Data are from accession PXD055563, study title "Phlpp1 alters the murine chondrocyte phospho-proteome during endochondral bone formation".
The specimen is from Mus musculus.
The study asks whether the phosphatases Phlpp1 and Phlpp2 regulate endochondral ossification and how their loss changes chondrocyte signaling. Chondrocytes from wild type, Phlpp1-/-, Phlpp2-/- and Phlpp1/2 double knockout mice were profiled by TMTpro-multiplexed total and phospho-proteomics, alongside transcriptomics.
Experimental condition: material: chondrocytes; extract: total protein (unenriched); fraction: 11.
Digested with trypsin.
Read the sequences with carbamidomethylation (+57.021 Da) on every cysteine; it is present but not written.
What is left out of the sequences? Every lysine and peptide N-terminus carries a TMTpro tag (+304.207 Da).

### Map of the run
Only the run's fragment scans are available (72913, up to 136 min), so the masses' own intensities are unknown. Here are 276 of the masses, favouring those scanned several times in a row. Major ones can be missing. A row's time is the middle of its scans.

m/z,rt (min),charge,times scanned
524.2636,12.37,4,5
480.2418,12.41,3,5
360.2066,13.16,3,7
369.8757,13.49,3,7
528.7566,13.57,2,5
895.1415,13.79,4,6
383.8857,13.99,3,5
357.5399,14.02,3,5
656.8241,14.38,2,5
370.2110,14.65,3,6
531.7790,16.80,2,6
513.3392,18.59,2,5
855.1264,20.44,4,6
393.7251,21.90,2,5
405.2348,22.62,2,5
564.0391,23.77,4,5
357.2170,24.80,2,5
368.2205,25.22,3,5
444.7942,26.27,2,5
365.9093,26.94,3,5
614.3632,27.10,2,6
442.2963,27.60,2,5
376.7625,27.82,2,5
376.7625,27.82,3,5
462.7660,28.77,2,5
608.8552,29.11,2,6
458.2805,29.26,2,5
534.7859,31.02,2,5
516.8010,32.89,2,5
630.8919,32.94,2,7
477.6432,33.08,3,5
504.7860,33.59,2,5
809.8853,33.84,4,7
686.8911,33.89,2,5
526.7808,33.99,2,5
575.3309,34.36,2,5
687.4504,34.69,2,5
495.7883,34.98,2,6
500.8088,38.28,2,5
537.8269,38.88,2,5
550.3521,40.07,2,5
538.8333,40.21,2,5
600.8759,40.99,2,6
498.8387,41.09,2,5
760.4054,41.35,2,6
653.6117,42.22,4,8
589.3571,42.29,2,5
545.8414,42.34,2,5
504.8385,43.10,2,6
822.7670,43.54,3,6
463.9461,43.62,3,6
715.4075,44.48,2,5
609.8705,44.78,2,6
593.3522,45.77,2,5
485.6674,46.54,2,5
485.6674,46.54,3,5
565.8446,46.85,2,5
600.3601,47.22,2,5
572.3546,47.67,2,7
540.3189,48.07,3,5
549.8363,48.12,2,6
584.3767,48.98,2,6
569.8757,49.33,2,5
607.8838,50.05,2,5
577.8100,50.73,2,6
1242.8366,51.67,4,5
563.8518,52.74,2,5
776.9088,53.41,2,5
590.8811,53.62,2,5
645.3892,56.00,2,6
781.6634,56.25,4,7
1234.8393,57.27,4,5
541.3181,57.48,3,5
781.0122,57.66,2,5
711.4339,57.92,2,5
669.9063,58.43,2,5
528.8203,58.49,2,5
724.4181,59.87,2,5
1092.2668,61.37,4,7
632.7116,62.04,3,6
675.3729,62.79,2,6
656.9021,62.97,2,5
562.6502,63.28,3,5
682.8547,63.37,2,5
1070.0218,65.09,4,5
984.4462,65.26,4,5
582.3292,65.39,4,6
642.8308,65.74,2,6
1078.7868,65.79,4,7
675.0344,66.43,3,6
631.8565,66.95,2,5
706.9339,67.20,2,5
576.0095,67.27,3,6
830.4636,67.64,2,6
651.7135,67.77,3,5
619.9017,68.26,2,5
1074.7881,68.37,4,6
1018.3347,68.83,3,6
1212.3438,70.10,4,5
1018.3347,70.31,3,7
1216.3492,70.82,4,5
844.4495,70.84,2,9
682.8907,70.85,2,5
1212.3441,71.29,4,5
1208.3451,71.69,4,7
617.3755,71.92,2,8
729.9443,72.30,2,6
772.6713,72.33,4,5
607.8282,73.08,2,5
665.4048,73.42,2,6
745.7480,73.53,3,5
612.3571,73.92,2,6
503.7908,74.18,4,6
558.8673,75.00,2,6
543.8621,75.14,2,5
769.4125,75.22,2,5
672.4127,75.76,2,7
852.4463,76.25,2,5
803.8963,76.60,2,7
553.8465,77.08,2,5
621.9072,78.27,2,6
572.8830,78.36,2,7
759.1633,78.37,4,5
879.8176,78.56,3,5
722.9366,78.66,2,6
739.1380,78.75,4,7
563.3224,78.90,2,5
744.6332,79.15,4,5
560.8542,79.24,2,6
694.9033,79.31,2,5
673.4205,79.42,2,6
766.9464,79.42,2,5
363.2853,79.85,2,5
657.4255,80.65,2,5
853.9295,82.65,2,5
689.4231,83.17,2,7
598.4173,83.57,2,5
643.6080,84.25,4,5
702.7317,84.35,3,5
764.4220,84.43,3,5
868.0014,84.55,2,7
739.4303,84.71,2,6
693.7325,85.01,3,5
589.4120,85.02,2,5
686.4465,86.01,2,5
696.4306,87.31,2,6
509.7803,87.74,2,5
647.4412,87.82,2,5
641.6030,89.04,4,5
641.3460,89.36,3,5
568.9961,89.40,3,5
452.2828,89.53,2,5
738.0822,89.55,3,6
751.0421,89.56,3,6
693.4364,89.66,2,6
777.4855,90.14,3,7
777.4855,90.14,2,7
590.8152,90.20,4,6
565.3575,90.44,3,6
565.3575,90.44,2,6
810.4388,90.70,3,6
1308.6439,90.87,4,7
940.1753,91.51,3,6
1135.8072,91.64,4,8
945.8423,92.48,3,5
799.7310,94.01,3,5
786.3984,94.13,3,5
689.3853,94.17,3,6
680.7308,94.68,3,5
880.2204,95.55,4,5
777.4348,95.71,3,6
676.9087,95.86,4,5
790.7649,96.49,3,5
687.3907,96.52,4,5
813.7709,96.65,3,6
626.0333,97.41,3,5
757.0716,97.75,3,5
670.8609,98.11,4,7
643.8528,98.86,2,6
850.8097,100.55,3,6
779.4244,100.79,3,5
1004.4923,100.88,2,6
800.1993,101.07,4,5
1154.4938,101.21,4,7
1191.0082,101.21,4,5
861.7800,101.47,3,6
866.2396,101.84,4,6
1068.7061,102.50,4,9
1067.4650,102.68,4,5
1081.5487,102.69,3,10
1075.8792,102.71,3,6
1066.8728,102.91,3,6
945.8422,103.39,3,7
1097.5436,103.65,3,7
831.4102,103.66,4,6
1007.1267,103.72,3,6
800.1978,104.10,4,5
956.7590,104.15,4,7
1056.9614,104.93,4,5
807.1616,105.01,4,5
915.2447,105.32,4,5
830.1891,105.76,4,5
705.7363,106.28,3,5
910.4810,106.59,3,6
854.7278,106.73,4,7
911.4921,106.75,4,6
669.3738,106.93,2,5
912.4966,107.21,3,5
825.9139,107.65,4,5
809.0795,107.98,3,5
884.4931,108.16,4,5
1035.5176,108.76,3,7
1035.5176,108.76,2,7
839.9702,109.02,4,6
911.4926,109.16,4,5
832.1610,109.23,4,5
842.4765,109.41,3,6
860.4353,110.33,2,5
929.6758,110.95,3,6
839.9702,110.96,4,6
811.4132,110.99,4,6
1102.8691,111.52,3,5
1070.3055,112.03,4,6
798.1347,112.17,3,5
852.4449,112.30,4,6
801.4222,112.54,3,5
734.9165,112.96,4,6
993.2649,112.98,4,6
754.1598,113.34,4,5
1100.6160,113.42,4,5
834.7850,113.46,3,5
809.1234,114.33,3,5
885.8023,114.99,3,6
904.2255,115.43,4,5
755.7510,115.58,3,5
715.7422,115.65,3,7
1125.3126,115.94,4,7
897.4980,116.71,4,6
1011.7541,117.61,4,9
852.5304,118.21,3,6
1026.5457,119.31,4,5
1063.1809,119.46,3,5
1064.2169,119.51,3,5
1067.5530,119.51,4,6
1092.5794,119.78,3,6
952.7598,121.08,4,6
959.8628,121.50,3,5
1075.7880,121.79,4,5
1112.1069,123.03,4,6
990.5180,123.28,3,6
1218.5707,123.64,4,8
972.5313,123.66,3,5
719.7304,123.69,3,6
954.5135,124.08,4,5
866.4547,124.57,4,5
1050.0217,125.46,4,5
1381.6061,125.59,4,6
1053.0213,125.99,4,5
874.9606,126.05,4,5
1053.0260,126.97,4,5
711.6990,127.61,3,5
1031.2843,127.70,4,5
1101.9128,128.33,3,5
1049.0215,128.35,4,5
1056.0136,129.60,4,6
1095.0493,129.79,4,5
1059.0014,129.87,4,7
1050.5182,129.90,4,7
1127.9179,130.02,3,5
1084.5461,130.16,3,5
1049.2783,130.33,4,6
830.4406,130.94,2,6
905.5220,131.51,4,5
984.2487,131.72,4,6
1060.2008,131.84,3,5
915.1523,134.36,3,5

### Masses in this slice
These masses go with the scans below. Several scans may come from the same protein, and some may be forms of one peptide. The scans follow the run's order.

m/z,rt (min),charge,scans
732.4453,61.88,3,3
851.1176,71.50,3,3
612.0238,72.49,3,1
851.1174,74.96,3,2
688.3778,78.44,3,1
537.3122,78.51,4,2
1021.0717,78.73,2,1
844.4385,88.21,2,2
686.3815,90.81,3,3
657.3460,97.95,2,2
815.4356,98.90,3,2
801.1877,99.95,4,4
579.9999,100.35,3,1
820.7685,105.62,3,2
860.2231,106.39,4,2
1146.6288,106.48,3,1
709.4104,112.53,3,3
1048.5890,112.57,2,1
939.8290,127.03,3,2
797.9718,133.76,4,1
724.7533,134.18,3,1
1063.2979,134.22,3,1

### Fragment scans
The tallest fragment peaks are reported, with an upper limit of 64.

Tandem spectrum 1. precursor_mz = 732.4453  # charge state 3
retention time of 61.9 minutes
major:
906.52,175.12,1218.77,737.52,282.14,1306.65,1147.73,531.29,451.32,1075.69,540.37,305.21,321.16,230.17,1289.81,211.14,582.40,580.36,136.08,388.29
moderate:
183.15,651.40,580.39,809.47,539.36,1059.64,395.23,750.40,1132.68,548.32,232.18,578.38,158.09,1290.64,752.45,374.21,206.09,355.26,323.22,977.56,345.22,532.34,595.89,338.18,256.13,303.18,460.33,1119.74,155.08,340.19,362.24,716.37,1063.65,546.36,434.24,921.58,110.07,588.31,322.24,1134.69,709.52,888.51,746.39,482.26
Peak annotations:
| m/z | ion |
|---|---|
| 451.32 | y1 |
| 580.36 | y2 |
| 651.40 | y3 |
| 752.45 | y4 |
| 809.47 | y5 |
| 906.52 | y6 |
| 977.56 | y7 |
| 737.52 | b1 |
| 1147.73 | b5 |
| 1218.77 | b6 |
| 1289.81 | b7 |
| 888.51 | y6-H2O |
| 709.52 | a1 |
| 1119.74 | a5 |
| 256.13 | internal-PGT |
| 340.19 | internal-PLE |
| 482.26 | internal-PLEAA |
| 305.21 | whole tag |
Plausible peptides:
1) KPLEAAAPGTAEK: 99%

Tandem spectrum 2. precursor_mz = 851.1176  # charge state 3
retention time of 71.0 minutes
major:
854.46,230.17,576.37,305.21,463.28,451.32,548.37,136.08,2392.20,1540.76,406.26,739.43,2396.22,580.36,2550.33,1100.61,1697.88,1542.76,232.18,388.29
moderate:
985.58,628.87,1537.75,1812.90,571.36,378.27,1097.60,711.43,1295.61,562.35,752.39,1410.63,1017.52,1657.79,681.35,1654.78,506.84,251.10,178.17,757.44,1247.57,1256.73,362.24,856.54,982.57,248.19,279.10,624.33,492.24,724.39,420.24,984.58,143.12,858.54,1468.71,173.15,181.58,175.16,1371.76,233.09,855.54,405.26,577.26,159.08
Peak annotations:
| m/z | ion |
|---|---|
| 451.32 | y1 |
| 580.36 | y2 |
| 506.84 | y3++ |
| 571.36 | y4++ |
| 1256.73 | y5 |
| 628.87 | y5++ |
| 1371.76 | y6 |
| 1697.88 | y8 |
| 1812.90 | y9 |
| 406.26 | b1 |
| 463.28 | b2 |
| 576.37 | b3 |
| 739.43 | b4 |
| 854.46 | b5 |
| 1017.52 | b6 |
| 1295.61 | b8 |
| 1410.63 | b9 |
| 562.35 | y2-H2O |
| 378.27 | a1 |
| 548.37 | a3 |
| 711.43 | a4 |
| 251.10 | internal-YN[Deamidated]-CO |
| 279.10 | internal-YN[Deamidated] |
| 136.08 | imm(Y) |
| 305.21 | whole tag |
Plausible peptides:
1) TGLYN[Deamidated]YYDDEKEK: 99%

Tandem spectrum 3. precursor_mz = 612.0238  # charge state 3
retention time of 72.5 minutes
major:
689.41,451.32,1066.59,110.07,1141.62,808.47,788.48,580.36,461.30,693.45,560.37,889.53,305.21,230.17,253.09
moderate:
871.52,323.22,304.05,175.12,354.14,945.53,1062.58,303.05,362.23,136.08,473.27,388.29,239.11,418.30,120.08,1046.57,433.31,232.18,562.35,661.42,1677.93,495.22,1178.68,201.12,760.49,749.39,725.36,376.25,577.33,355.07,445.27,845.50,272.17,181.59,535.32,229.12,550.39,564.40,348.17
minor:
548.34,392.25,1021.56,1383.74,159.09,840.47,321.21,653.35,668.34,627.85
Peak annotations:
| m/z | ion |
|---|---|
| 451.32 | y1 |
| 580.36 | y2 |
| 693.45 | y3 |
| 808.47 | y4 |
| 945.53 | y5 |
| 473.27 | y5++ |
| 1046.57 | y6 |
| 362.23 | b1 |
| 461.30 | b2 |
| 560.37 | b3 |
| 689.41 | b4 |
| 788.48 | b5 |
| 889.53 | b6 |
| 1141.62 | b8 |
| 627.85 | b9++ |
| 1383.74 | b10 |
| 562.35 | y2-H2O |
| 871.52 | b6-H2O |
| 433.31 | a2 |
| 661.42 | a4 |
| 760.49 | a5 |
| 201.12 | internal-VT |
| 229.12 | internal-VE |
| 239.11 | internal-TH |
| 253.09 | internal-HD |
| 354.14 | internal-THD |
| 495.22 | internal-HDLQ[Deamidated] |
| 110.07 | imm(H) |
| 305.21 | whole tag |
Plausible peptides:
1) GVVEVTHDLQ[Deamidated]K: 99%

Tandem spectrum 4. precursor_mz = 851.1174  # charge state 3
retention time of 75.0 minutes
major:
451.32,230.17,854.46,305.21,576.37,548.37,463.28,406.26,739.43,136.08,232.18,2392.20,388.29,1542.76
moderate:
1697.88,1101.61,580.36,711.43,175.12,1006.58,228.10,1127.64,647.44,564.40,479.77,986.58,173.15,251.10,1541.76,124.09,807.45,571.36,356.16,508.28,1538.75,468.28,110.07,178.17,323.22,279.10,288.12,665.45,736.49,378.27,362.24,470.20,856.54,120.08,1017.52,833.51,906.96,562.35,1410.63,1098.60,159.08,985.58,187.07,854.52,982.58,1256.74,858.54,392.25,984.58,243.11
Same precursor as scan 2, but 4 min later. Shared peaks include that scan's b5, b6, b9, y1, y2, y4++, y5 and y8.
Peak annotations:
| m/z | ion |
|---|---|
| 451.32 | y1 |
| 580.36 | y2 |
| 571.36 | y4++ |
| 1256.74 | y5 |
| 1697.88 | y8 |
| 906.96 | y9++ |
| 406.26 | b1 |
| 463.28 | b2 |
| 576.37 | b3 |
| 739.43 | b4 |
| 854.46 | b5 |
| 1017.52 | b6 |
| 1410.63 | b9 |
| 562.35 | y2-H2O |
| 378.27 | a1 |
| 548.37 | a3 |
| 711.43 | a4 |
| 251.10 | internal-YN[Deamidated]-CO |
| 279.10 | internal-YN[Deamidated] |
| 136.08 | imm(Y) |
| 305.21 | whole tag |
Plausible peptides:
1) TGLYN[Deamidated]YYDDEKEK: 99%

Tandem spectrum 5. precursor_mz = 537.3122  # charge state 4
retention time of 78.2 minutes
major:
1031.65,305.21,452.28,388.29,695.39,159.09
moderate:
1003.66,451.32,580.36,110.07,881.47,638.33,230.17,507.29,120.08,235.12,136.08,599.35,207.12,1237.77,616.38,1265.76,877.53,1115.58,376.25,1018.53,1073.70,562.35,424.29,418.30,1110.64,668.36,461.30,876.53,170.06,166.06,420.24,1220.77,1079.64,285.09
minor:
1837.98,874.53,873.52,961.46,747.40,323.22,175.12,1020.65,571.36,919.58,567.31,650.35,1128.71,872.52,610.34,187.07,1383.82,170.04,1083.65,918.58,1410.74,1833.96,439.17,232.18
Peak annotations:
| m/z | ion |
|---|---|
| 451.32 | y1 |
| 580.36 | y2 |
| 695.39 | y3 |
| 881.47 | y4 |
| 1018.53 | y5 |
| 1115.58 | y6 |
| 452.28 | b1 |
| 599.35 | b2 |
| 1031.65 | b3 |
| 1128.71 | b4 |
| 1265.76 | b5 |
| 562.35 | y2-H2O |
| 424.29 | a1 |
| 571.36 | a2 |
| 1003.66 | a3 |
| 1237.77 | a5 |
| 207.12 | internal-PH-CO |
| 235.12 | internal-PH |
| 439.17 | internal-HWD |
| 110.07 | imm(H) |
| 120.08 | imm(F) |
| 159.09 | imm(W) |
| 305.21 | whole tag |
Plausible peptides:
1) FFKPHWDEK: 99%

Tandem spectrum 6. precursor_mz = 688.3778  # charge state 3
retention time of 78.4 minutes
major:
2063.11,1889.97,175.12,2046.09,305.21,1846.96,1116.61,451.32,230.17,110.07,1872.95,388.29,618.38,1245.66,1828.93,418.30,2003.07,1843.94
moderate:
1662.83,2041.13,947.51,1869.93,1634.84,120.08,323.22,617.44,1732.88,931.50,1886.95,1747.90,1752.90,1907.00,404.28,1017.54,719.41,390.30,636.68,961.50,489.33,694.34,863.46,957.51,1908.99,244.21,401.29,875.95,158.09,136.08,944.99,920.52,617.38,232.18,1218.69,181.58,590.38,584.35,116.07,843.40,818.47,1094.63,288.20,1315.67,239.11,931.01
Peak annotations:
| m/z | ion |
|---|---|
| 175.12 | y1 |
| 288.20 | y2 |
| 401.29 | y3 |
| 1017.54 | y9 |
| 1116.61 | y10 |
| 1245.66 | y11 |
| 418.30 | b1 |
| 818.47 | b4 |
| 947.51 | b5 |
| 1662.83 | b12 |
| 158.09 | y1-NH3 |
| 863.46 | y8-NH3 |
| 390.30 | a1 |
| 1634.84 | a12 |
| 2063.11 | precursor |
| 110.07 | imm(H) |
| 305.21 | whole tag |
Plausible peptides:
1) LRDEEVHTGLGELLR + a sodium ion in place of a proton (+21.982 Da) (site open): 90%

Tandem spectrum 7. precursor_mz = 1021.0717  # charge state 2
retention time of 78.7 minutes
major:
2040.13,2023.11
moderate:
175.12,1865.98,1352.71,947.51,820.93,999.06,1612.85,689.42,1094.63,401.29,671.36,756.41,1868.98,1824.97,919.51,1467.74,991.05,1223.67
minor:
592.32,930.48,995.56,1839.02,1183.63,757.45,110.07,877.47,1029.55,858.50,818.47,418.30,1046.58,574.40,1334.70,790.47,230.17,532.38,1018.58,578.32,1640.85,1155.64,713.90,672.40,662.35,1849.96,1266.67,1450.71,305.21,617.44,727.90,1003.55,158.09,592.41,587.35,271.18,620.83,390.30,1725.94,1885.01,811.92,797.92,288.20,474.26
Compared with scan 6, this peptide measures about 21.98 Da lighter. Recurring here: scan 6's b1, b4, b5, y1, y2 and y3. Moved by the same mass: scan 6's b12 to 1640.85, y9 to 995.56, y10 to 1094.63, y11 to 1223.67.
Peak annotations:
| m/z | ion |
|---|---|
| 175.12 | y1 |
| 288.20 | y2 |
| 401.29 | y3 |
| 587.35 | y5 |
| 757.45 | y7 |
| 858.50 | y8 |
| 995.56 | y9 |
| 1094.63 | y10 |
| 1223.67 | y11 |
| 1352.71 | y12 |
| 1467.74 | y13 |
| 418.30 | b1 |
| 574.40 | b2 |
| 689.42 | b3 |
| 818.47 | b4 |
| 947.51 | b5 |
| 1046.58 | b6 |
| 1183.63 | b7 |
| 592.32 | b7++ |
| 671.36 | b9++ |
| 727.90 | b10++ |
| 756.41 | b11++ |
| 1640.85 | b12 |
| 820.93 | b12++ |
| 877.47 | b13++ |
| 158.09 | y1-NH3 |
| 271.18 | y2-NH3 |
| 1334.70 | y12-H2O |
| 1450.71 | y13-NH3 |
| 672.40 | b3-NH3 |
| 930.48 | b5-NH3 |
| 1029.55 | b6-NH3 |
| 1266.67 | b8-H2O |
| 662.35 | b9-H2O++ |
| 811.92 | b12-H2O++ |
| 390.30 | a1 |
| 790.47 | a4 |
| 919.51 | a5 |
| 1018.58 | a6 |
| 1155.64 | a7 |
| 1612.85 | a12 |
| 110.07 | imm(H) |
| 305.21 | whole tag |
Plausible peptides:
1) LRDEEVHTGLGELLR: 99%

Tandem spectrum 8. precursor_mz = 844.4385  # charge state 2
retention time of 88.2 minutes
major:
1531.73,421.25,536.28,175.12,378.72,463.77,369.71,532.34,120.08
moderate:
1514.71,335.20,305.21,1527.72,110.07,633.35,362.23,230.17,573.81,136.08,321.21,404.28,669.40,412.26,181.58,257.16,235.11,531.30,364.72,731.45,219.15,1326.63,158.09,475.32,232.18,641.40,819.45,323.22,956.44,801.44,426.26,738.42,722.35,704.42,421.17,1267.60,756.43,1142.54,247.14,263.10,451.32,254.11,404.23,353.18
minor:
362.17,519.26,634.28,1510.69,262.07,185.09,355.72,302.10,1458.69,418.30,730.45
Peak annotations:
| m/z | ion |
|---|---|
| 175.12 | y1 |
| 421.25 | y3 |
| 536.28 | y4 |
| 722.35 | y6 |
| 956.44 | y8 |
| 1142.54 | y10 |
| 1326.63 | y12 |
| 362.23 | b1 |
| 633.35 | b4 |
| 819.45 | b6 |
| 1267.60 | b10 |
| 158.09 | y1-NH3 |
| 257.16 | y2-NH3 |
| 404.23 | y3-NH3 |
| 519.26 | y4-NH3 |
| 634.28 | y5-NH3 |
| 801.44 | b6-H2O |
| 302.10 | internal-ADD |
| 362.17 | internal-DFV |
| 421.17 | internal-SFAD |
| 120.08 | imm(F) |
| 305.21 | whole tag |
Plausible peptides:
1) GPSSVSFADDFVR: 90%

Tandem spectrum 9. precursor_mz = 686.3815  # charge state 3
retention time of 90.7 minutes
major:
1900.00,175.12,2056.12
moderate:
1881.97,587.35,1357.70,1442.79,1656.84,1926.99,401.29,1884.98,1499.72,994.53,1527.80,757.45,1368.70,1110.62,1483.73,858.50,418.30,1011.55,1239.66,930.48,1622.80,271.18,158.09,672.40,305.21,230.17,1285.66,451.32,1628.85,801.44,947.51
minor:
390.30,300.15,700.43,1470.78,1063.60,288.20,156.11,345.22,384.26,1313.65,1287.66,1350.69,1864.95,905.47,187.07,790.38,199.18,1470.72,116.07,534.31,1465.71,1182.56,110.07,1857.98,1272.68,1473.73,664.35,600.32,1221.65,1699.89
Relative to scan 7, this peptide measures about 15.99 Da heavier. The peaks in common include scan 7's b1, b5, y1, y2, y3, y5, y7 and y8. Moved by the same mass, divided by the ion's charge: that scan's b7++ to 600.32, b12 to 1656.84, y9 to 1011.55, y10 to 1110.62, y11 to 1239.66.
Peak annotations:
| m/z | ion |
|---|---|
| 175.12 | y1 |
| 288.20 | y2 |
| 401.29 | y3 |
| 587.35 | y5 |
| 700.43 | y6 |
| 757.45 | y7 |
| 858.50 | y8 |
| 1011.55 | y9 |
| 1110.62 | y10 |
| 1239.66 | y11 |
| 1368.70 | y12 |
| 1483.73 | y13 |
| 418.30 | b1 |
| 345.22 | b3++ |
| 947.51 | b5 |
| 600.32 | b7++ |
| 1357.70 | b9 |
| 1470.78 | b10 |
| 1527.80 | b11 |
| 1656.84 | b12 |
| 158.09 | y1-NH3 |
| 271.18 | y2-NH3 |
| 384.26 | y3-NH3 |
| 994.53 | y9-NH3 |
| 1221.65 | y11-H2O |
| 1350.69 | y12-H2O |
| 1622.80 | y14-NH3 |
| 672.40 | b3-NH3 |
| 801.44 | b4-NH3 |
| 930.48 | b5-NH3 |
| 390.30 | a1 |
| 1442.79 | a10 |
| 1628.85 | a12 |
| 187.07 | internal-GE |
| 300.15 | internal-LGE |
| 110.07 | imm(H) |
| 305.21 | whole tag |
Plausible peptides:
1) LRDEEVH[Oxidation]TGLGELLR: 90%

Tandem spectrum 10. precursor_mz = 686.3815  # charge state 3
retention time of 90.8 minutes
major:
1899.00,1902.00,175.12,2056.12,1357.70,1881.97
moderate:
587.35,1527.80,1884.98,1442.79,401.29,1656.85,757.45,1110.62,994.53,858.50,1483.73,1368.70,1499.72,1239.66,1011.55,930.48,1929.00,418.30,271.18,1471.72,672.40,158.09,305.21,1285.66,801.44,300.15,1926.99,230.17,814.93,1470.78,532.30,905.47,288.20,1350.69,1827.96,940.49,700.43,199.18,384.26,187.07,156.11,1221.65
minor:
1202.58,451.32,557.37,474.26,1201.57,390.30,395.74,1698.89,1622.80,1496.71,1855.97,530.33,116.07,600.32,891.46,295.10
Same precursor as scan 9 and at about the same time. Recurring here: scan 9's y6, y7, y8, y9, y10, y11, y12 and y13.
Peak annotations:
| m/z | ion |
|---|---|
| 175.12 | y1 |
| 288.20 | y2 |
| 401.29 | y3 |
| 530.33 | y4 |
| 587.35 | y5 |
| 700.43 | y6 |
| 757.45 | y7 |
| 858.50 | y8 |
| 1011.55 | y9 |
| 1110.62 | y10 |
| 1239.66 | y11 |
| 1368.70 | y12 |
| 1483.73 | y13 |
| 418.30 | b1 |
| 474.26 | b5++ |
| 600.32 | b7++ |
| 1357.70 | b9 |
| 1470.78 | b10 |
| 1527.80 | b11 |
| 1656.85 | b12 |
| 158.09 | y1-NH3 |
| 271.18 | y2-NH3 |
| 384.26 | y3-NH3 |
| 994.53 | y9-NH3 |
| 1221.65 | y11-H2O |
| 1350.69 | y12-H2O |
| 1622.80 | y14-NH3 |
| 557.37 | b2-NH3 |
| 672.40 | b3-NH3 |
| 801.44 | b4-NH3 |
| 930.48 | b5-NH3 |
| 390.30 | a1 |
| 1442.79 | a10 |
| 187.07 | internal-GE |
| 300.15 | internal-LGE |
| 305.21 | whole tag |
Plausible peptides:
1) LRDEEVH[Oxidation]TGLGELLR: 90%

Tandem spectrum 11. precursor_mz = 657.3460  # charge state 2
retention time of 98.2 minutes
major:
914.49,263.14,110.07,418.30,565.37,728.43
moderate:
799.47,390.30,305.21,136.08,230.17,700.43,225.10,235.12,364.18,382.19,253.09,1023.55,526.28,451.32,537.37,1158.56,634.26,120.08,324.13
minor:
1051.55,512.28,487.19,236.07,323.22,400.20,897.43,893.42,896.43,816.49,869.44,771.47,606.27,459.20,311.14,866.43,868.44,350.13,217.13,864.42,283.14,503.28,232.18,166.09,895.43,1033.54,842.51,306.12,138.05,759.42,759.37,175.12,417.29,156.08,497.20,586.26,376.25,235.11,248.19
Peak annotations:
| m/z | ion |
|---|---|
| 166.09 | y1 |
| 263.14 | y2 |
| 400.20 | y3 |
| 586.26 | y5 |
| 418.30 | b1 |
| 565.37 | b2 |
| 728.43 | b3 |
| 799.47 | b4 |
| 914.49 | b5 |
| 1051.55 | b6 |
| 526.28 | b6++ |
| 382.19 | y3-H2O |
| 1033.54 | b6-H2O |
| 390.30 | a1 |
| 537.37 | a2 |
| 700.43 | a3 |
| 771.47 | a4 |
| 1023.55 | a6 |
| 225.10 | internal-DH-CO |
| 235.11 | internal-YA |
| 235.12 | internal-HP |
| 253.09 | internal-DH |
| 283.14 | internal-FY-CO |
| 311.14 | internal-FY |
| 324.13 | internal-ADH |
| 350.13 | internal-YAD |
| 487.19 | internal-YADH |
| 497.20 | internal-FYAD |
| 110.07 | imm(H) |
| 120.08 | imm(F) |
| 136.08 | imm(Y) |
| 305.21 | whole tag |
Plausible peptides:
1) LFYADHPF: 99%

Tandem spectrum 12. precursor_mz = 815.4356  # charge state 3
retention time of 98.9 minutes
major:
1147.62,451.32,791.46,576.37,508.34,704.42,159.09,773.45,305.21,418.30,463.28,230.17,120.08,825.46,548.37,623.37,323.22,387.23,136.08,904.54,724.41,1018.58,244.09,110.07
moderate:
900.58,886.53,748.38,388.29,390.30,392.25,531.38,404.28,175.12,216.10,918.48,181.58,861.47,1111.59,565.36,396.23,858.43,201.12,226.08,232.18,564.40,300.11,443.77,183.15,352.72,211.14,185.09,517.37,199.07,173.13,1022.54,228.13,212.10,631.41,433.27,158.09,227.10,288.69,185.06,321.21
Peak annotations:
| m/z | ion |
|---|---|
| 451.32 | y1 |
| 508.34 | y2 |
| 623.37 | y3 |
| 724.41 | y4 |
| 825.46 | y5 |
| 1111.59 | y8 |
| 392.25 | b1 |
| 463.28 | b2 |
| 576.37 | b3 |
| 704.42 | b4 |
| 791.46 | b5 |
| 904.54 | b6 |
| 1018.58 | b7 |
| 1147.62 | b8 |
| 1022.54 | y7-H2O |
| 773.45 | b5-H2O |
| 886.53 | b6-H2O |
| 548.37 | a3 |
| 173.13 | internal-SI-CO |
| 201.12 | internal-SI |
| 216.10 | internal-QS |
| 226.08 | internal-NE-H2O |
| 228.13 | internal-IN |
| 244.09 | internal-NE |
| 159.09 | imm(W) |
| 305.21 | whole tag |
Plausible peptides:
1) SALQSINEWASQTTDGK: 99%

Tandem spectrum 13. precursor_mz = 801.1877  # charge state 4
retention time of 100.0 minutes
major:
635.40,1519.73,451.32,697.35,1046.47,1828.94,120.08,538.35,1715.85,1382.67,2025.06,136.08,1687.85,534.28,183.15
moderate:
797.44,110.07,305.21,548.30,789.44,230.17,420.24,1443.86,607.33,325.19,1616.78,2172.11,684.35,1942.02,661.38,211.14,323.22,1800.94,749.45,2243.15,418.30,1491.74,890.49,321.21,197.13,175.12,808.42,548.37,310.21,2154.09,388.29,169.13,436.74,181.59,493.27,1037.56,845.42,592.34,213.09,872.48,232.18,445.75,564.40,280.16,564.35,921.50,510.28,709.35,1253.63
Peak annotations:
| m/z | ion |
|---|---|
| 451.32 | y1 |
| 538.35 | y2 |
| 635.40 | y3 |
| 749.45 | y4 |
| 420.24 | b1 |
| 548.30 | b2 |
| 661.38 | b3 |
| 789.44 | b4 |
| 890.49 | b5 |
| 1037.56 | b6 |
| 1253.63 | b8 |
| 1382.67 | b9 |
| 1519.73 | b10 |
| 1616.78 | b11 |
| 1715.85 | b12 |
| 1828.94 | b13 |
| 1942.02 | b14 |
| 2172.11 | b16 |
| 2243.15 | b17 |
| 872.48 | b5-H2O |
| 2025.06 | b15-H2O |
| 2154.09 | b16-H2O |
| 1491.74 | a10 |
| 1687.85 | a12 |
| 1800.94 | a13 |
| 169.13 | internal-PV-CO |
| 183.15 | internal-PL-CO |
| 197.13 | internal-PV |
| 211.14 | internal-PL |
| 310.21 | internal-PVL |
| 325.19 | internal-PLN |
| 110.07 | imm(H) |
| 120.08 | imm(F) |
| 305.21 | whole tag |
Plausible peptides:
1) DQLQTFSEEHPVLLTEAPLNPSK: 99%

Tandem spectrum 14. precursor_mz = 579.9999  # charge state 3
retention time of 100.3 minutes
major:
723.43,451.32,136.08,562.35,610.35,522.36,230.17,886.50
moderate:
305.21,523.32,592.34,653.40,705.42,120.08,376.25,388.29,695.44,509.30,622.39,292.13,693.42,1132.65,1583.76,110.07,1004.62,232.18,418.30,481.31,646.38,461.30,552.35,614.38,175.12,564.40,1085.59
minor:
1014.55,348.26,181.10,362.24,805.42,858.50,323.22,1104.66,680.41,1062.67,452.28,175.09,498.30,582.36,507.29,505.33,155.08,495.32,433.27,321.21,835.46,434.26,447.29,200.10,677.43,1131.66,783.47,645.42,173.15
Peak annotations:
| m/z | ion |
|---|---|
| 451.32 | y1 |
| 522.36 | y2 |
| 653.40 | y3 |
| 376.25 | b1 |
| 523.32 | b2 |
| 610.35 | b3 |
| 723.43 | b4 |
| 886.50 | b5 |
| 1014.55 | b6 |
| 1085.59 | b7 |
| 505.33 | y2-NH3 |
| 835.46 | y5-NH3 |
| 592.34 | b3-H2O |
| 705.42 | b4-H2O |
| 348.26 | a1 |
| 495.32 | a2 |
| 582.36 | a3 |
| 695.44 | a4 |
| 858.50 | a5 |
| 200.10 | internal-QA |
| 292.13 | internal-YQ |
| 120.08 | imm(F) |
| 136.08 | imm(Y) |
| 305.21 | whole tag |
Plausible peptides:
1) AFSLYQAMAK: 99%

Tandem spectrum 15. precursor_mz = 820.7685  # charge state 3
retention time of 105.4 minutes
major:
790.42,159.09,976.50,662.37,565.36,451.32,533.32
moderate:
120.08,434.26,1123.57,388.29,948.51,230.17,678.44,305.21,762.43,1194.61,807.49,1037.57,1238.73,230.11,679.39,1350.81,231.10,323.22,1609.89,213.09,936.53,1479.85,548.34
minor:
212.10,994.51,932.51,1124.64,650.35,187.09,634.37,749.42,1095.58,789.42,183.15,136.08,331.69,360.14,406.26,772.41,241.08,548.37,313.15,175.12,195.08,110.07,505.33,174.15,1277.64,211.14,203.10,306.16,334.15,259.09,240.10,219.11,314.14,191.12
Peak annotations:
| m/z | ion |
|---|---|
| 451.32 | y1 |
| 565.36 | y2 |
| 678.44 | y3 |
| 807.49 | y4 |
| 936.53 | y5 |
| 1037.57 | y6 |
| 434.26 | b1 |
| 533.32 | b2 |
| 662.37 | b3 |
| 790.42 | b4 |
| 976.50 | b5 |
| 1123.57 | b6 |
| 1194.61 | b7 |
| 548.34 | y2-NH3 |
| 772.41 | b4-H2O |
| 1277.64 | b8-H2O |
| 406.26 | a1 |
| 505.33 | a2 |
| 634.37 | a3 |
| 762.43 | a4 |
| 948.51 | a5 |
| 1095.58 | a6 |
| 191.12 | internal-FA-CO |
| 203.10 | internal-TE-CO |
| 212.10 | internal-TQ-H2O |
| 213.09 | internal-TE-H2O |
| 219.11 | internal-FA |
| 230.11 | internal-TQ |
| 231.10 | internal-TE |
| 241.08 | internal-EE-H2O |
| 259.09 | internal-EE |
| 306.16 | internal-WF-CO |
| 334.15 | internal-WF |
| 360.14 | internal-TEE |
| 120.08 | imm(F) |
| 159.09 | imm(W) |
| 305.21 | whole tag |
Plausible peptides:
1) EVEQWFATQTEELNK: 99%

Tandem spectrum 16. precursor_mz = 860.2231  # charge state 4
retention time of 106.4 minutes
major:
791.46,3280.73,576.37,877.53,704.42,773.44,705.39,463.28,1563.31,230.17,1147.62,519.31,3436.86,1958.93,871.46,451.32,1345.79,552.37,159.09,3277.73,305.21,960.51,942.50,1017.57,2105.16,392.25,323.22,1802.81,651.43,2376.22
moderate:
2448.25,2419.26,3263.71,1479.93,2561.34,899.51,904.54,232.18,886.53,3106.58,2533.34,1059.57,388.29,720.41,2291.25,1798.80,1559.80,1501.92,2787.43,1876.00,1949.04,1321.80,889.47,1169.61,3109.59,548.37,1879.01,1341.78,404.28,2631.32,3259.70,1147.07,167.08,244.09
Compared with scan 12, this peptide measures about 993.58 Da heavier. Recurring here: that scan's b1, b2, b3, b4, b5, b6, b8 and y1. Shifted by that mass: that scan's y8 to 2105.16 (y14 here).
Peak annotations:
| m/z | ion |
|---|---|
| 451.32 | y1 |
| 552.37 | y2 |
| 651.43 | y3 |
| 877.53 | y5 |
| 1479.93 | y8 |
| 1017.57 | y13++ |
| 2105.16 | y14 |
| 2291.25 | y15 |
| 392.25 | b1 |
| 463.28 | b2 |
| 576.37 | b3 |
| 704.42 | b4 |
| 791.46 | b5 |
| 904.54 | b6 |
| 1147.62 | b8 |
| 1958.93 | b15 |
| 2448.25 | b17 |
| 2561.34 | b18 |
| 2787.43 | b20 |
| 773.44 | b5-H2O |
| 886.53 | b6-H2O |
| 548.37 | a3 |
| 2533.34 | a18 |
| 244.09 | internal-NE |
| 159.09 | imm(W) |
| 305.21 | whole tag |
Plausible peptides:
1) SALQSINEWASQTTDGKLPEVTK with a sodium ion in place of a proton (+21.982 Da) (unlocalised): 90%

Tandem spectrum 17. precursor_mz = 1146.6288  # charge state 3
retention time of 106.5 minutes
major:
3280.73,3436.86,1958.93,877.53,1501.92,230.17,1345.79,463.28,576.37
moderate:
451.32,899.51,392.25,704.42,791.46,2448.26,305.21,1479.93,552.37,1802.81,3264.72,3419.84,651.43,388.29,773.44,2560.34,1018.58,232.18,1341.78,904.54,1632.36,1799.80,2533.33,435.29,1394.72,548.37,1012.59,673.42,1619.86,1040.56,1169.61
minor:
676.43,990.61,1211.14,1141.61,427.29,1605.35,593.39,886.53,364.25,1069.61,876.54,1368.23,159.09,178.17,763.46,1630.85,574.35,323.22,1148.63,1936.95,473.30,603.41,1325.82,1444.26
The same neutral mass as scan 16, in a different charge state and at about the same time. A modification may sit on another residue here, which would move the fragments between the two sites. Shared peaks include that scan's b6, b15, b17, y1, y2, y3, y5 and y8.
Peak annotations:
| m/z | ion |
|---|---|
| 451.32 | y1 |
| 552.37 | y2 |
| 651.43 | y3 |
| 877.53 | y5 |
| 990.61 | y6 |
| 1479.93 | y8 |
| 392.25 | b1 |
| 463.28 | b2 |
| 576.37 | b3 |
| 704.42 | b4 |
| 791.46 | b5 |
| 904.54 | b6 |
| 1018.58 | b7 |
| 1169.61 | b8 |
| 1958.93 | b15 |
| 2448.26 | b17 |
| 773.44 | b5-H2O |
| 886.53 | b6-H2O |
| 364.25 | a1 |
| 435.29 | a2 |
| 548.37 | a3 |
| 676.43 | a4 |
| 763.46 | a5 |
| 876.54 | a6 |
| 1141.61 | a8 |
| 603.41 | internal-GKL |
| 159.09 | imm(W) |
| 305.21 | whole tag |
Plausible peptides:
1) SALQSINEWASQTTDGKLPEVTK, carrying a sodium ion in place of a proton (+21.982 Da) at an undetermined site: 90%

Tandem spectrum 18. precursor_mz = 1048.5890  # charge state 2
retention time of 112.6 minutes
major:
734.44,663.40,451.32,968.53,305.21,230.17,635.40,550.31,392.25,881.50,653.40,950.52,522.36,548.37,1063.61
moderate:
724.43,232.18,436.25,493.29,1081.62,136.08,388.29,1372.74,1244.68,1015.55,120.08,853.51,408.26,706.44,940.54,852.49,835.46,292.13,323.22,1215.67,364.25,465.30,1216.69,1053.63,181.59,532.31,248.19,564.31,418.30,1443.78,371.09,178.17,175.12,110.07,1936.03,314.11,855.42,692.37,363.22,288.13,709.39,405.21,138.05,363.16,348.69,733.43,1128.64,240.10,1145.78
Compared with scan 14, the neutral mass is about 358.19 Da heavier. Recurring here: scan 14's y1, y2 and y3. Moved by the same mass: that scan's b1 to 734.44 (b5 here), b2 to 881.50 (b6 here), b3 to 968.53 (b7 here), b4 to 1081.62 (b8 here), b5 to 1244.68 (b9 here).
Peak annotations:
| m/z | ion |
|---|---|
| 451.32 | y1 |
| 522.36 | y2 |
| 653.40 | y3 |
| 724.43 | y4 |
| 852.49 | y5 |
| 1015.55 | y6 |
| 1128.64 | y7 |
| 1215.67 | y8 |
| 392.25 | b1 |
| 493.29 | b2 |
| 550.31 | b3 |
| 663.40 | b4 |
| 734.44 | b5 |
| 881.50 | b6 |
| 968.53 | b7 |
| 1081.62 | b8 |
| 1244.68 | b9 |
| 1372.74 | b10 |
| 1443.78 | b11 |
| 835.46 | y5-NH3 |
| 532.31 | b3-H2O |
| 950.52 | b7-H2O |
| 1063.61 | b8-H2O |
| 364.25 | a1 |
| 465.30 | a2 |
| 635.40 | a4 |
| 706.44 | a5 |
| 853.51 | a6 |
| 940.54 | a7 |
| 1053.63 | a8 |
| 1216.69 | a9 |
| 292.13 | internal-YQ |
| 363.16 | internal-YQA |
| 405.21 | internal-LYQ |
| 120.08 | imm(F) |
| 136.08 | imm(Y) |
| 305.21 | whole tag |
Plausible peptides:
1) STGLAFSLYQAMAK: 99%

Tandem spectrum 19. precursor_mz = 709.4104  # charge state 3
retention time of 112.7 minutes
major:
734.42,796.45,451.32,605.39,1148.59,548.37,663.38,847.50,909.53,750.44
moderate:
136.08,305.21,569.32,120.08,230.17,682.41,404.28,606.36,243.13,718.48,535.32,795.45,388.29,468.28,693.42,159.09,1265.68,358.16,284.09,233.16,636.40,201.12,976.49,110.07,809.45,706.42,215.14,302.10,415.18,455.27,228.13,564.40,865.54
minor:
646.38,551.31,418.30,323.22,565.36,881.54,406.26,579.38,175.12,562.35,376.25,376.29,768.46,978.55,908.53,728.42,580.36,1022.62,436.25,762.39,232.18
Peak annotations:
| m/z | ion |
|---|---|
| 451.32 | y1 |
| 548.37 | y2 |
| 605.39 | y3 |
| 718.48 | y4 |
| 865.54 | y5 |
| 796.45 | y13++ |
| 404.28 | b1 |
| 535.32 | b2 |
| 606.36 | b3 |
| 663.38 | b4 |
| 734.42 | b5 |
| 847.50 | b6 |
| 1148.59 | b9 |
| 376.29 | a1 |
| 706.42 | a5 |
| 215.14 | internal-LE-CO |
| 243.13 | internal-LE |
| 284.09 | internal-EGD-H2O |
| 302.10 | internal-EGD |
| 415.18 | internal-LEGD |
| 120.08 | imm(F) |
| 305.21 | whole tag |
Plausible peptides:
1) VMAGALEGDLFIGPK: 60%
2) VMAGALEGDIFIGPK: 40%
Likely interfering peptide: YTLNILEDIGGGQK, charge 3, m/z 710.41; its peaks: b2 569.32, y2 579.38, y3 636.40, b3 682.41, y4 693.42, y5 750.44, b5 909.53, y7 978.55, b6 1022.62

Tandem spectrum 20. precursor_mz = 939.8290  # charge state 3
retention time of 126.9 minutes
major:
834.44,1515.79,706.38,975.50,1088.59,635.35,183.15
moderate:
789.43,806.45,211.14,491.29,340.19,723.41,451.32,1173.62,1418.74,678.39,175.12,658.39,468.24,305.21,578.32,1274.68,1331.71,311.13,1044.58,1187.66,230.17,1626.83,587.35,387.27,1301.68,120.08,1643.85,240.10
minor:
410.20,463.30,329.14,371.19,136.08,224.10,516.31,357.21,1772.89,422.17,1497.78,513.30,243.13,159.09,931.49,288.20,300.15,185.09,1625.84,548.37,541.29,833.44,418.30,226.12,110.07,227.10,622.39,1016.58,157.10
Peak annotations:
| m/z | ion |
|---|---|
| 175.12 | y1 |
| 288.20 | y2 |
| 387.27 | y3 |
| 516.31 | y4 |
| 587.35 | y5 |
| 658.39 | y6 |
| 789.43 | y7 |
| 975.50 | y8 |
| 1088.59 | y9 |
| 1187.66 | y10 |
| 1274.68 | y11 |
| 1331.71 | y12 |
| 1418.74 | y13 |
| 1515.79 | y14 |
| 1643.85 | y15 |
| 1772.89 | y16 |
| 491.29 | b1 |
| 578.32 | b2 |
| 635.35 | b3 |
| 706.38 | b4 |
| 834.44 | b5 |
| 931.49 | b6 |
| 1044.58 | b7 |
| 1173.62 | b8 |
| 1301.68 | b9 |
| 1497.78 | y14-H2O |
| 1625.84 | y15-H2O |
| 1626.83 | y15-NH3 |
| 463.30 | a1 |
| 678.39 | a4 |
| 806.45 | a5 |
| 1016.58 | a7 |
| 157.10 | internal-PS-CO |
| 183.15 | internal-PL-CO |
| 185.09 | internal-PS |
| 211.14 | internal-PL |
| 226.12 | internal-QP |
| 243.13 | internal-LE |
| 329.14 | internal-PSGS |
| 340.19 | internal-PLE |
| 357.21 | internal-GSVL |
| 371.19 | internal-LEQ |
| 468.24 | internal-QPLE |
| 541.29 | internal-PSGSVL |
| 159.09 | imm(W) |
| 305.21 | whole tag |
Plausible peptides:
1) WSGAQPLEQPSGSVLWMAAEVIR isolated at M+1: 99%

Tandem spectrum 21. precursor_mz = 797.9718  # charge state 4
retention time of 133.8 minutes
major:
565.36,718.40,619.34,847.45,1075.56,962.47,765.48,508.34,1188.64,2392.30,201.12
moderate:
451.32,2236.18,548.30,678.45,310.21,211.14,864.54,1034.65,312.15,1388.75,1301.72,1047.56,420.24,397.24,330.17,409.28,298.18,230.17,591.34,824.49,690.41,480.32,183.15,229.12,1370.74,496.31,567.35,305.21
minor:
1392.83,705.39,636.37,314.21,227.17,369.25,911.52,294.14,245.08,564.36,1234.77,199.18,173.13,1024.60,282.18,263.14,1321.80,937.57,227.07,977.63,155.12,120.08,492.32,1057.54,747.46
Peak annotations:
| m/z | ion |
|---|---|
| 451.32 | y1 |
| 508.34 | y2 |
| 565.36 | y3 |
| 678.45 | y4 |
| 765.48 | y5 |
| 864.54 | y6 |
| 977.63 | y7 |
| 1034.65 | y8 |
| 1234.77 | y10 |
| 1321.80 | y11 |
| 1392.83 | y12 |
| 420.24 | b1 |
| 548.30 | b2 |
| 619.34 | b3 |
| 718.40 | b4 |
| 847.45 | b5 |
| 962.47 | b6 |
| 1075.56 | b7 |
| 1188.64 | b8 |
| 1301.72 | b9 |
| 1388.75 | b10 |
| 480.32 | y7-H2O++ |
| 1057.54 | b7-H2O |
| 1370.74 | b10-H2O |
| 591.34 | a3 |
| 690.41 | a4 |
| 1047.56 | a7 |
| 173.13 | internal-LS-CO |
| 183.15 | internal-PL-CO |
| 199.18 | internal-IL-CO |
| 201.12 | internal-LS |
| 211.14 | internal-PL |
| 227.07 | internal-EN[Deamidated]-H2O |
| 227.17 | internal-IL |
| 229.12 | internal-VE |
| 245.08 | internal-EN[Deamidated] |
| 298.18 | internal-LSP |
| 310.21 | internal-PLV |
| 314.21 | internal-LLS |
| 397.24 | internal-SPLV |
| 409.28 | internal-PLVV |
| 567.35 | internal-PLVVAS |
| 305.21 | whole tag |
Plausible peptides:
1) DQAVEN[Deamidated]ILLSPLVVASSLGLVSLGGK: 99%

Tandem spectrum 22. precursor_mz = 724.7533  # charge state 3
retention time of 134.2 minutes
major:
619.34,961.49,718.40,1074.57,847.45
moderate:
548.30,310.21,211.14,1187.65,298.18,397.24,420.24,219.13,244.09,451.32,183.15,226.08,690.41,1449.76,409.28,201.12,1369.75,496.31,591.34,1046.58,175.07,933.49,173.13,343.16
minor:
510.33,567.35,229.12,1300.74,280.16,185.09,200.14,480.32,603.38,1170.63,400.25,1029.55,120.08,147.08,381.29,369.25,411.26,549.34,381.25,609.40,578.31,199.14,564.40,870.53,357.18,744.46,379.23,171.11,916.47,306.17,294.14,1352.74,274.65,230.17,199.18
Against scan 21, this peptide measures about 1016.62 Da lighter. The peaks in common include that scan's b1, b2, b3, b4 and b5.
Peak annotations:
| m/z | ion |
|---|---|
| 219.13 | y2 |
| 306.17 | y3 |
| 420.24 | b1 |
| 548.30 | b2 |
| 619.34 | b3 |
| 718.40 | b4 |
| 847.45 | b5 |
| 961.49 | b6 |
| 1074.57 | b7 |
| 1187.65 | b8 |
| 1300.74 | b9 |
| 201.12 | y2-H2O |
| 1170.63 | b8-NH3 |
| 1369.75 | b10-H2O |
| 591.34 | a3 |
| 690.41 | a4 |
| 933.49 | a6 |
| 1046.58 | a7 |
| 147.08 | internal-SS-CO |
| 171.11 | internal-AV |
| 175.07 | internal-SS |
| 183.15 | internal-PL-CO |
| 185.09 | internal-SP |
| 199.14 | internal-VV |
| 211.14 | internal-PL |
| 226.08 | internal-EN-H2O |
| 229.12 | internal-VE |
| 244.09 | internal-EN |
| 280.16 | internal-LSP-H2O |
| 298.18 | internal-LSP |
| 310.21 | internal-PLV |
| 343.16 | internal-VEN |
| 357.18 | internal-ENI |
| 397.24 | internal-SPLV |
| 409.28 | internal-PLVV |
| 411.26 | internal-LLSP |
| 480.32 | internal-PLVVA |
| 567.35 | internal-PLVVAS |
Plausible peptides:
1) DQAVENILLSPLVVASSL: 99%

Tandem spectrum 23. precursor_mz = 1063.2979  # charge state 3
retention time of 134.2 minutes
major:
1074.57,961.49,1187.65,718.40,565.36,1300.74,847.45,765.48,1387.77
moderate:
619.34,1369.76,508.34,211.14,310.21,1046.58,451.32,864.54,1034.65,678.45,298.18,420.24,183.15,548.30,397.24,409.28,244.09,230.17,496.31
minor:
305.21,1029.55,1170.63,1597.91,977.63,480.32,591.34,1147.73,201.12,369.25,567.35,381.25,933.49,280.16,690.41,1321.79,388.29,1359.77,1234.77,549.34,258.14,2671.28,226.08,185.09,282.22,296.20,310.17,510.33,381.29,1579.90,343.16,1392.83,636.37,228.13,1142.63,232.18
Compared with scan 21, this peptide measures about 0.99 Da lighter. Shared peaks include scan 21's y4, y5, y6, y7, y8, y10, y11 and y12. Shifted by that mass: that scan's b6 to 961.49, b7 to 1074.57, b8 to 1187.65, b9 to 1300.74, b10 to 1387.77.
Peak annotations:
| m/z | ion |
|---|---|
| 451.32 | y1 |
| 508.34 | y2 |
| 565.36 | y3 |
| 678.45 | y4 |
| 765.48 | y5 |
| 864.54 | y6 |
| 977.63 | y7 |
| 1034.65 | y8 |
| 1147.73 | y9 |
| 1234.77 | y10 |
| 1321.79 | y11 |
| 1392.83 | y12 |
| 420.24 | b1 |
| 548.30 | b2 |
| 619.34 | b3 |
| 718.40 | b4 |
| 847.45 | b5 |
| 961.49 | b6 |
| 1074.57 | b7 |
| 1187.65 | b8 |
| 1300.74 | b9 |
| 1387.77 | b10 |
| 1597.91 | b12 |
| 480.32 | y7-H2O++ |
| 1170.63 | b8-NH3 |
| 1369.76 | b10-H2O |
| 1579.90 | b12-H2O |
| 591.34 | a3 |
| 690.41 | a4 |
| 933.49 | a6 |
| 1046.58 | a7 |
| 1359.77 | a10 |
| 183.15 | internal-PL-CO |
| 185.09 | internal-SP |
| 201.12 | internal-LS |
| 211.14 | internal-PL |
| 226.08 | internal-EN-H2O |
| 228.13 | internal-NI |
| 244.09 | internal-EN |
| 258.14 | internal-VAS |
| 280.16 | internal-LSP-H2O |
| 298.18 | internal-LSP |
| 310.21 | internal-PLV |
| 343.16 | internal-VEN |
| 397.24 | internal-SPLV |
| 409.28 | internal-PLVV |
| 567.35 | internal-PLVVAS |
| 305.21 | whole tag |
Plausible peptides:
1) DQAVENILLSPLVVASSLGLVSLGGK: 99%

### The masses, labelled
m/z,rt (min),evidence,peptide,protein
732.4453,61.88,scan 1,KPLEAAAPGTAEK,Serpinh1
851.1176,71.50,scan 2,TGLYN[Deamidated]YYDDEKEK,Serpinh1
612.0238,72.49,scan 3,GVVEVTHDLQ[Deamidated]K,Serpinh1
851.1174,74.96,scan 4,TGLYN[Deamidated]YYDDEKEK,Serpinh1
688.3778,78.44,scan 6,LRDEEVHTGLGELLR with a sodium ion in place of a proton (+21.982 Da); the site is not settled,Serpinh1
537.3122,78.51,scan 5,FFKPHWDEK,Serpinh1
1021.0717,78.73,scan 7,LRDEEVHTGLGELLR,Serpinh1
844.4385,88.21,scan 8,GPSSVSFADDFVR,Serpinh1
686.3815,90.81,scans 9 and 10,LRDEEVH[Oxidation]TGLGELLR,Serpinh1
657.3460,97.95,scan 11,LFYADHPF,Serpinh1
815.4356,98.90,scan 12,SALQSINEWASQTTDGK,Serpinh1
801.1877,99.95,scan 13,DQLQTFSEEHPVLLTEAPLNPSK,Actr1b
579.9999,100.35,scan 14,AFSLYQAMAK,Serpinh1
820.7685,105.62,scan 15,EVEQWFATQTEELNK,-
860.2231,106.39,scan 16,"SALQSINEWASQTTDGKLPEVTK, carrying a sodium ion in place of a proton (+21.982 Da) at an undetermined site",Serpinh1
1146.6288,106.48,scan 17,"SALQSINEWASQTTDGKLPEVTK, carrying a sodium ion in place of a proton (+21.982 Da) at an undetermined site",Serpinh1
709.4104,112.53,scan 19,VMAGALEGDLFIGPK (I or L uncertain),Actr1b (or a close relative)
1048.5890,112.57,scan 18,STGLAFSLYQAMAK,Serpinh1
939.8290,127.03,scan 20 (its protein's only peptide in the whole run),WSGAQPLEQPSGSVLWMAAEVIR isolated at M+1,Araf (rests on one peptide)
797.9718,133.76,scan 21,DQAVEN[Deamidated]ILLSPLVVASSLGLVSLGGK,Serpinh1
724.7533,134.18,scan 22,DQAVENILLSPLVVASSL,Serpinh1
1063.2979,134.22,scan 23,DQAVENILLSPLVVASSLGLVSLGGK,Serpinh1

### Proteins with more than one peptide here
- Scans 1, 2, 3, 4, 5, 6, 7, 8, 9, 10, 11, 12, 14, 16, 17, 18, 21, 22 and 23: 13 peptides of Serpin H1 (Serpinh1, P19324). These scans cover residues 22-34, 46-85, 101-115, 135-147, 167-189, 204-212, 239-251, 308-318 and 380-387 of its 417 residues.
- Scans 13 and 19: 2 peptides of Beta-centractin (Actr1b, Q8R5C5). These scans cover residues 47-61 and 97-119 of its 376 residues. 1 of the peptides could also come from a close relative.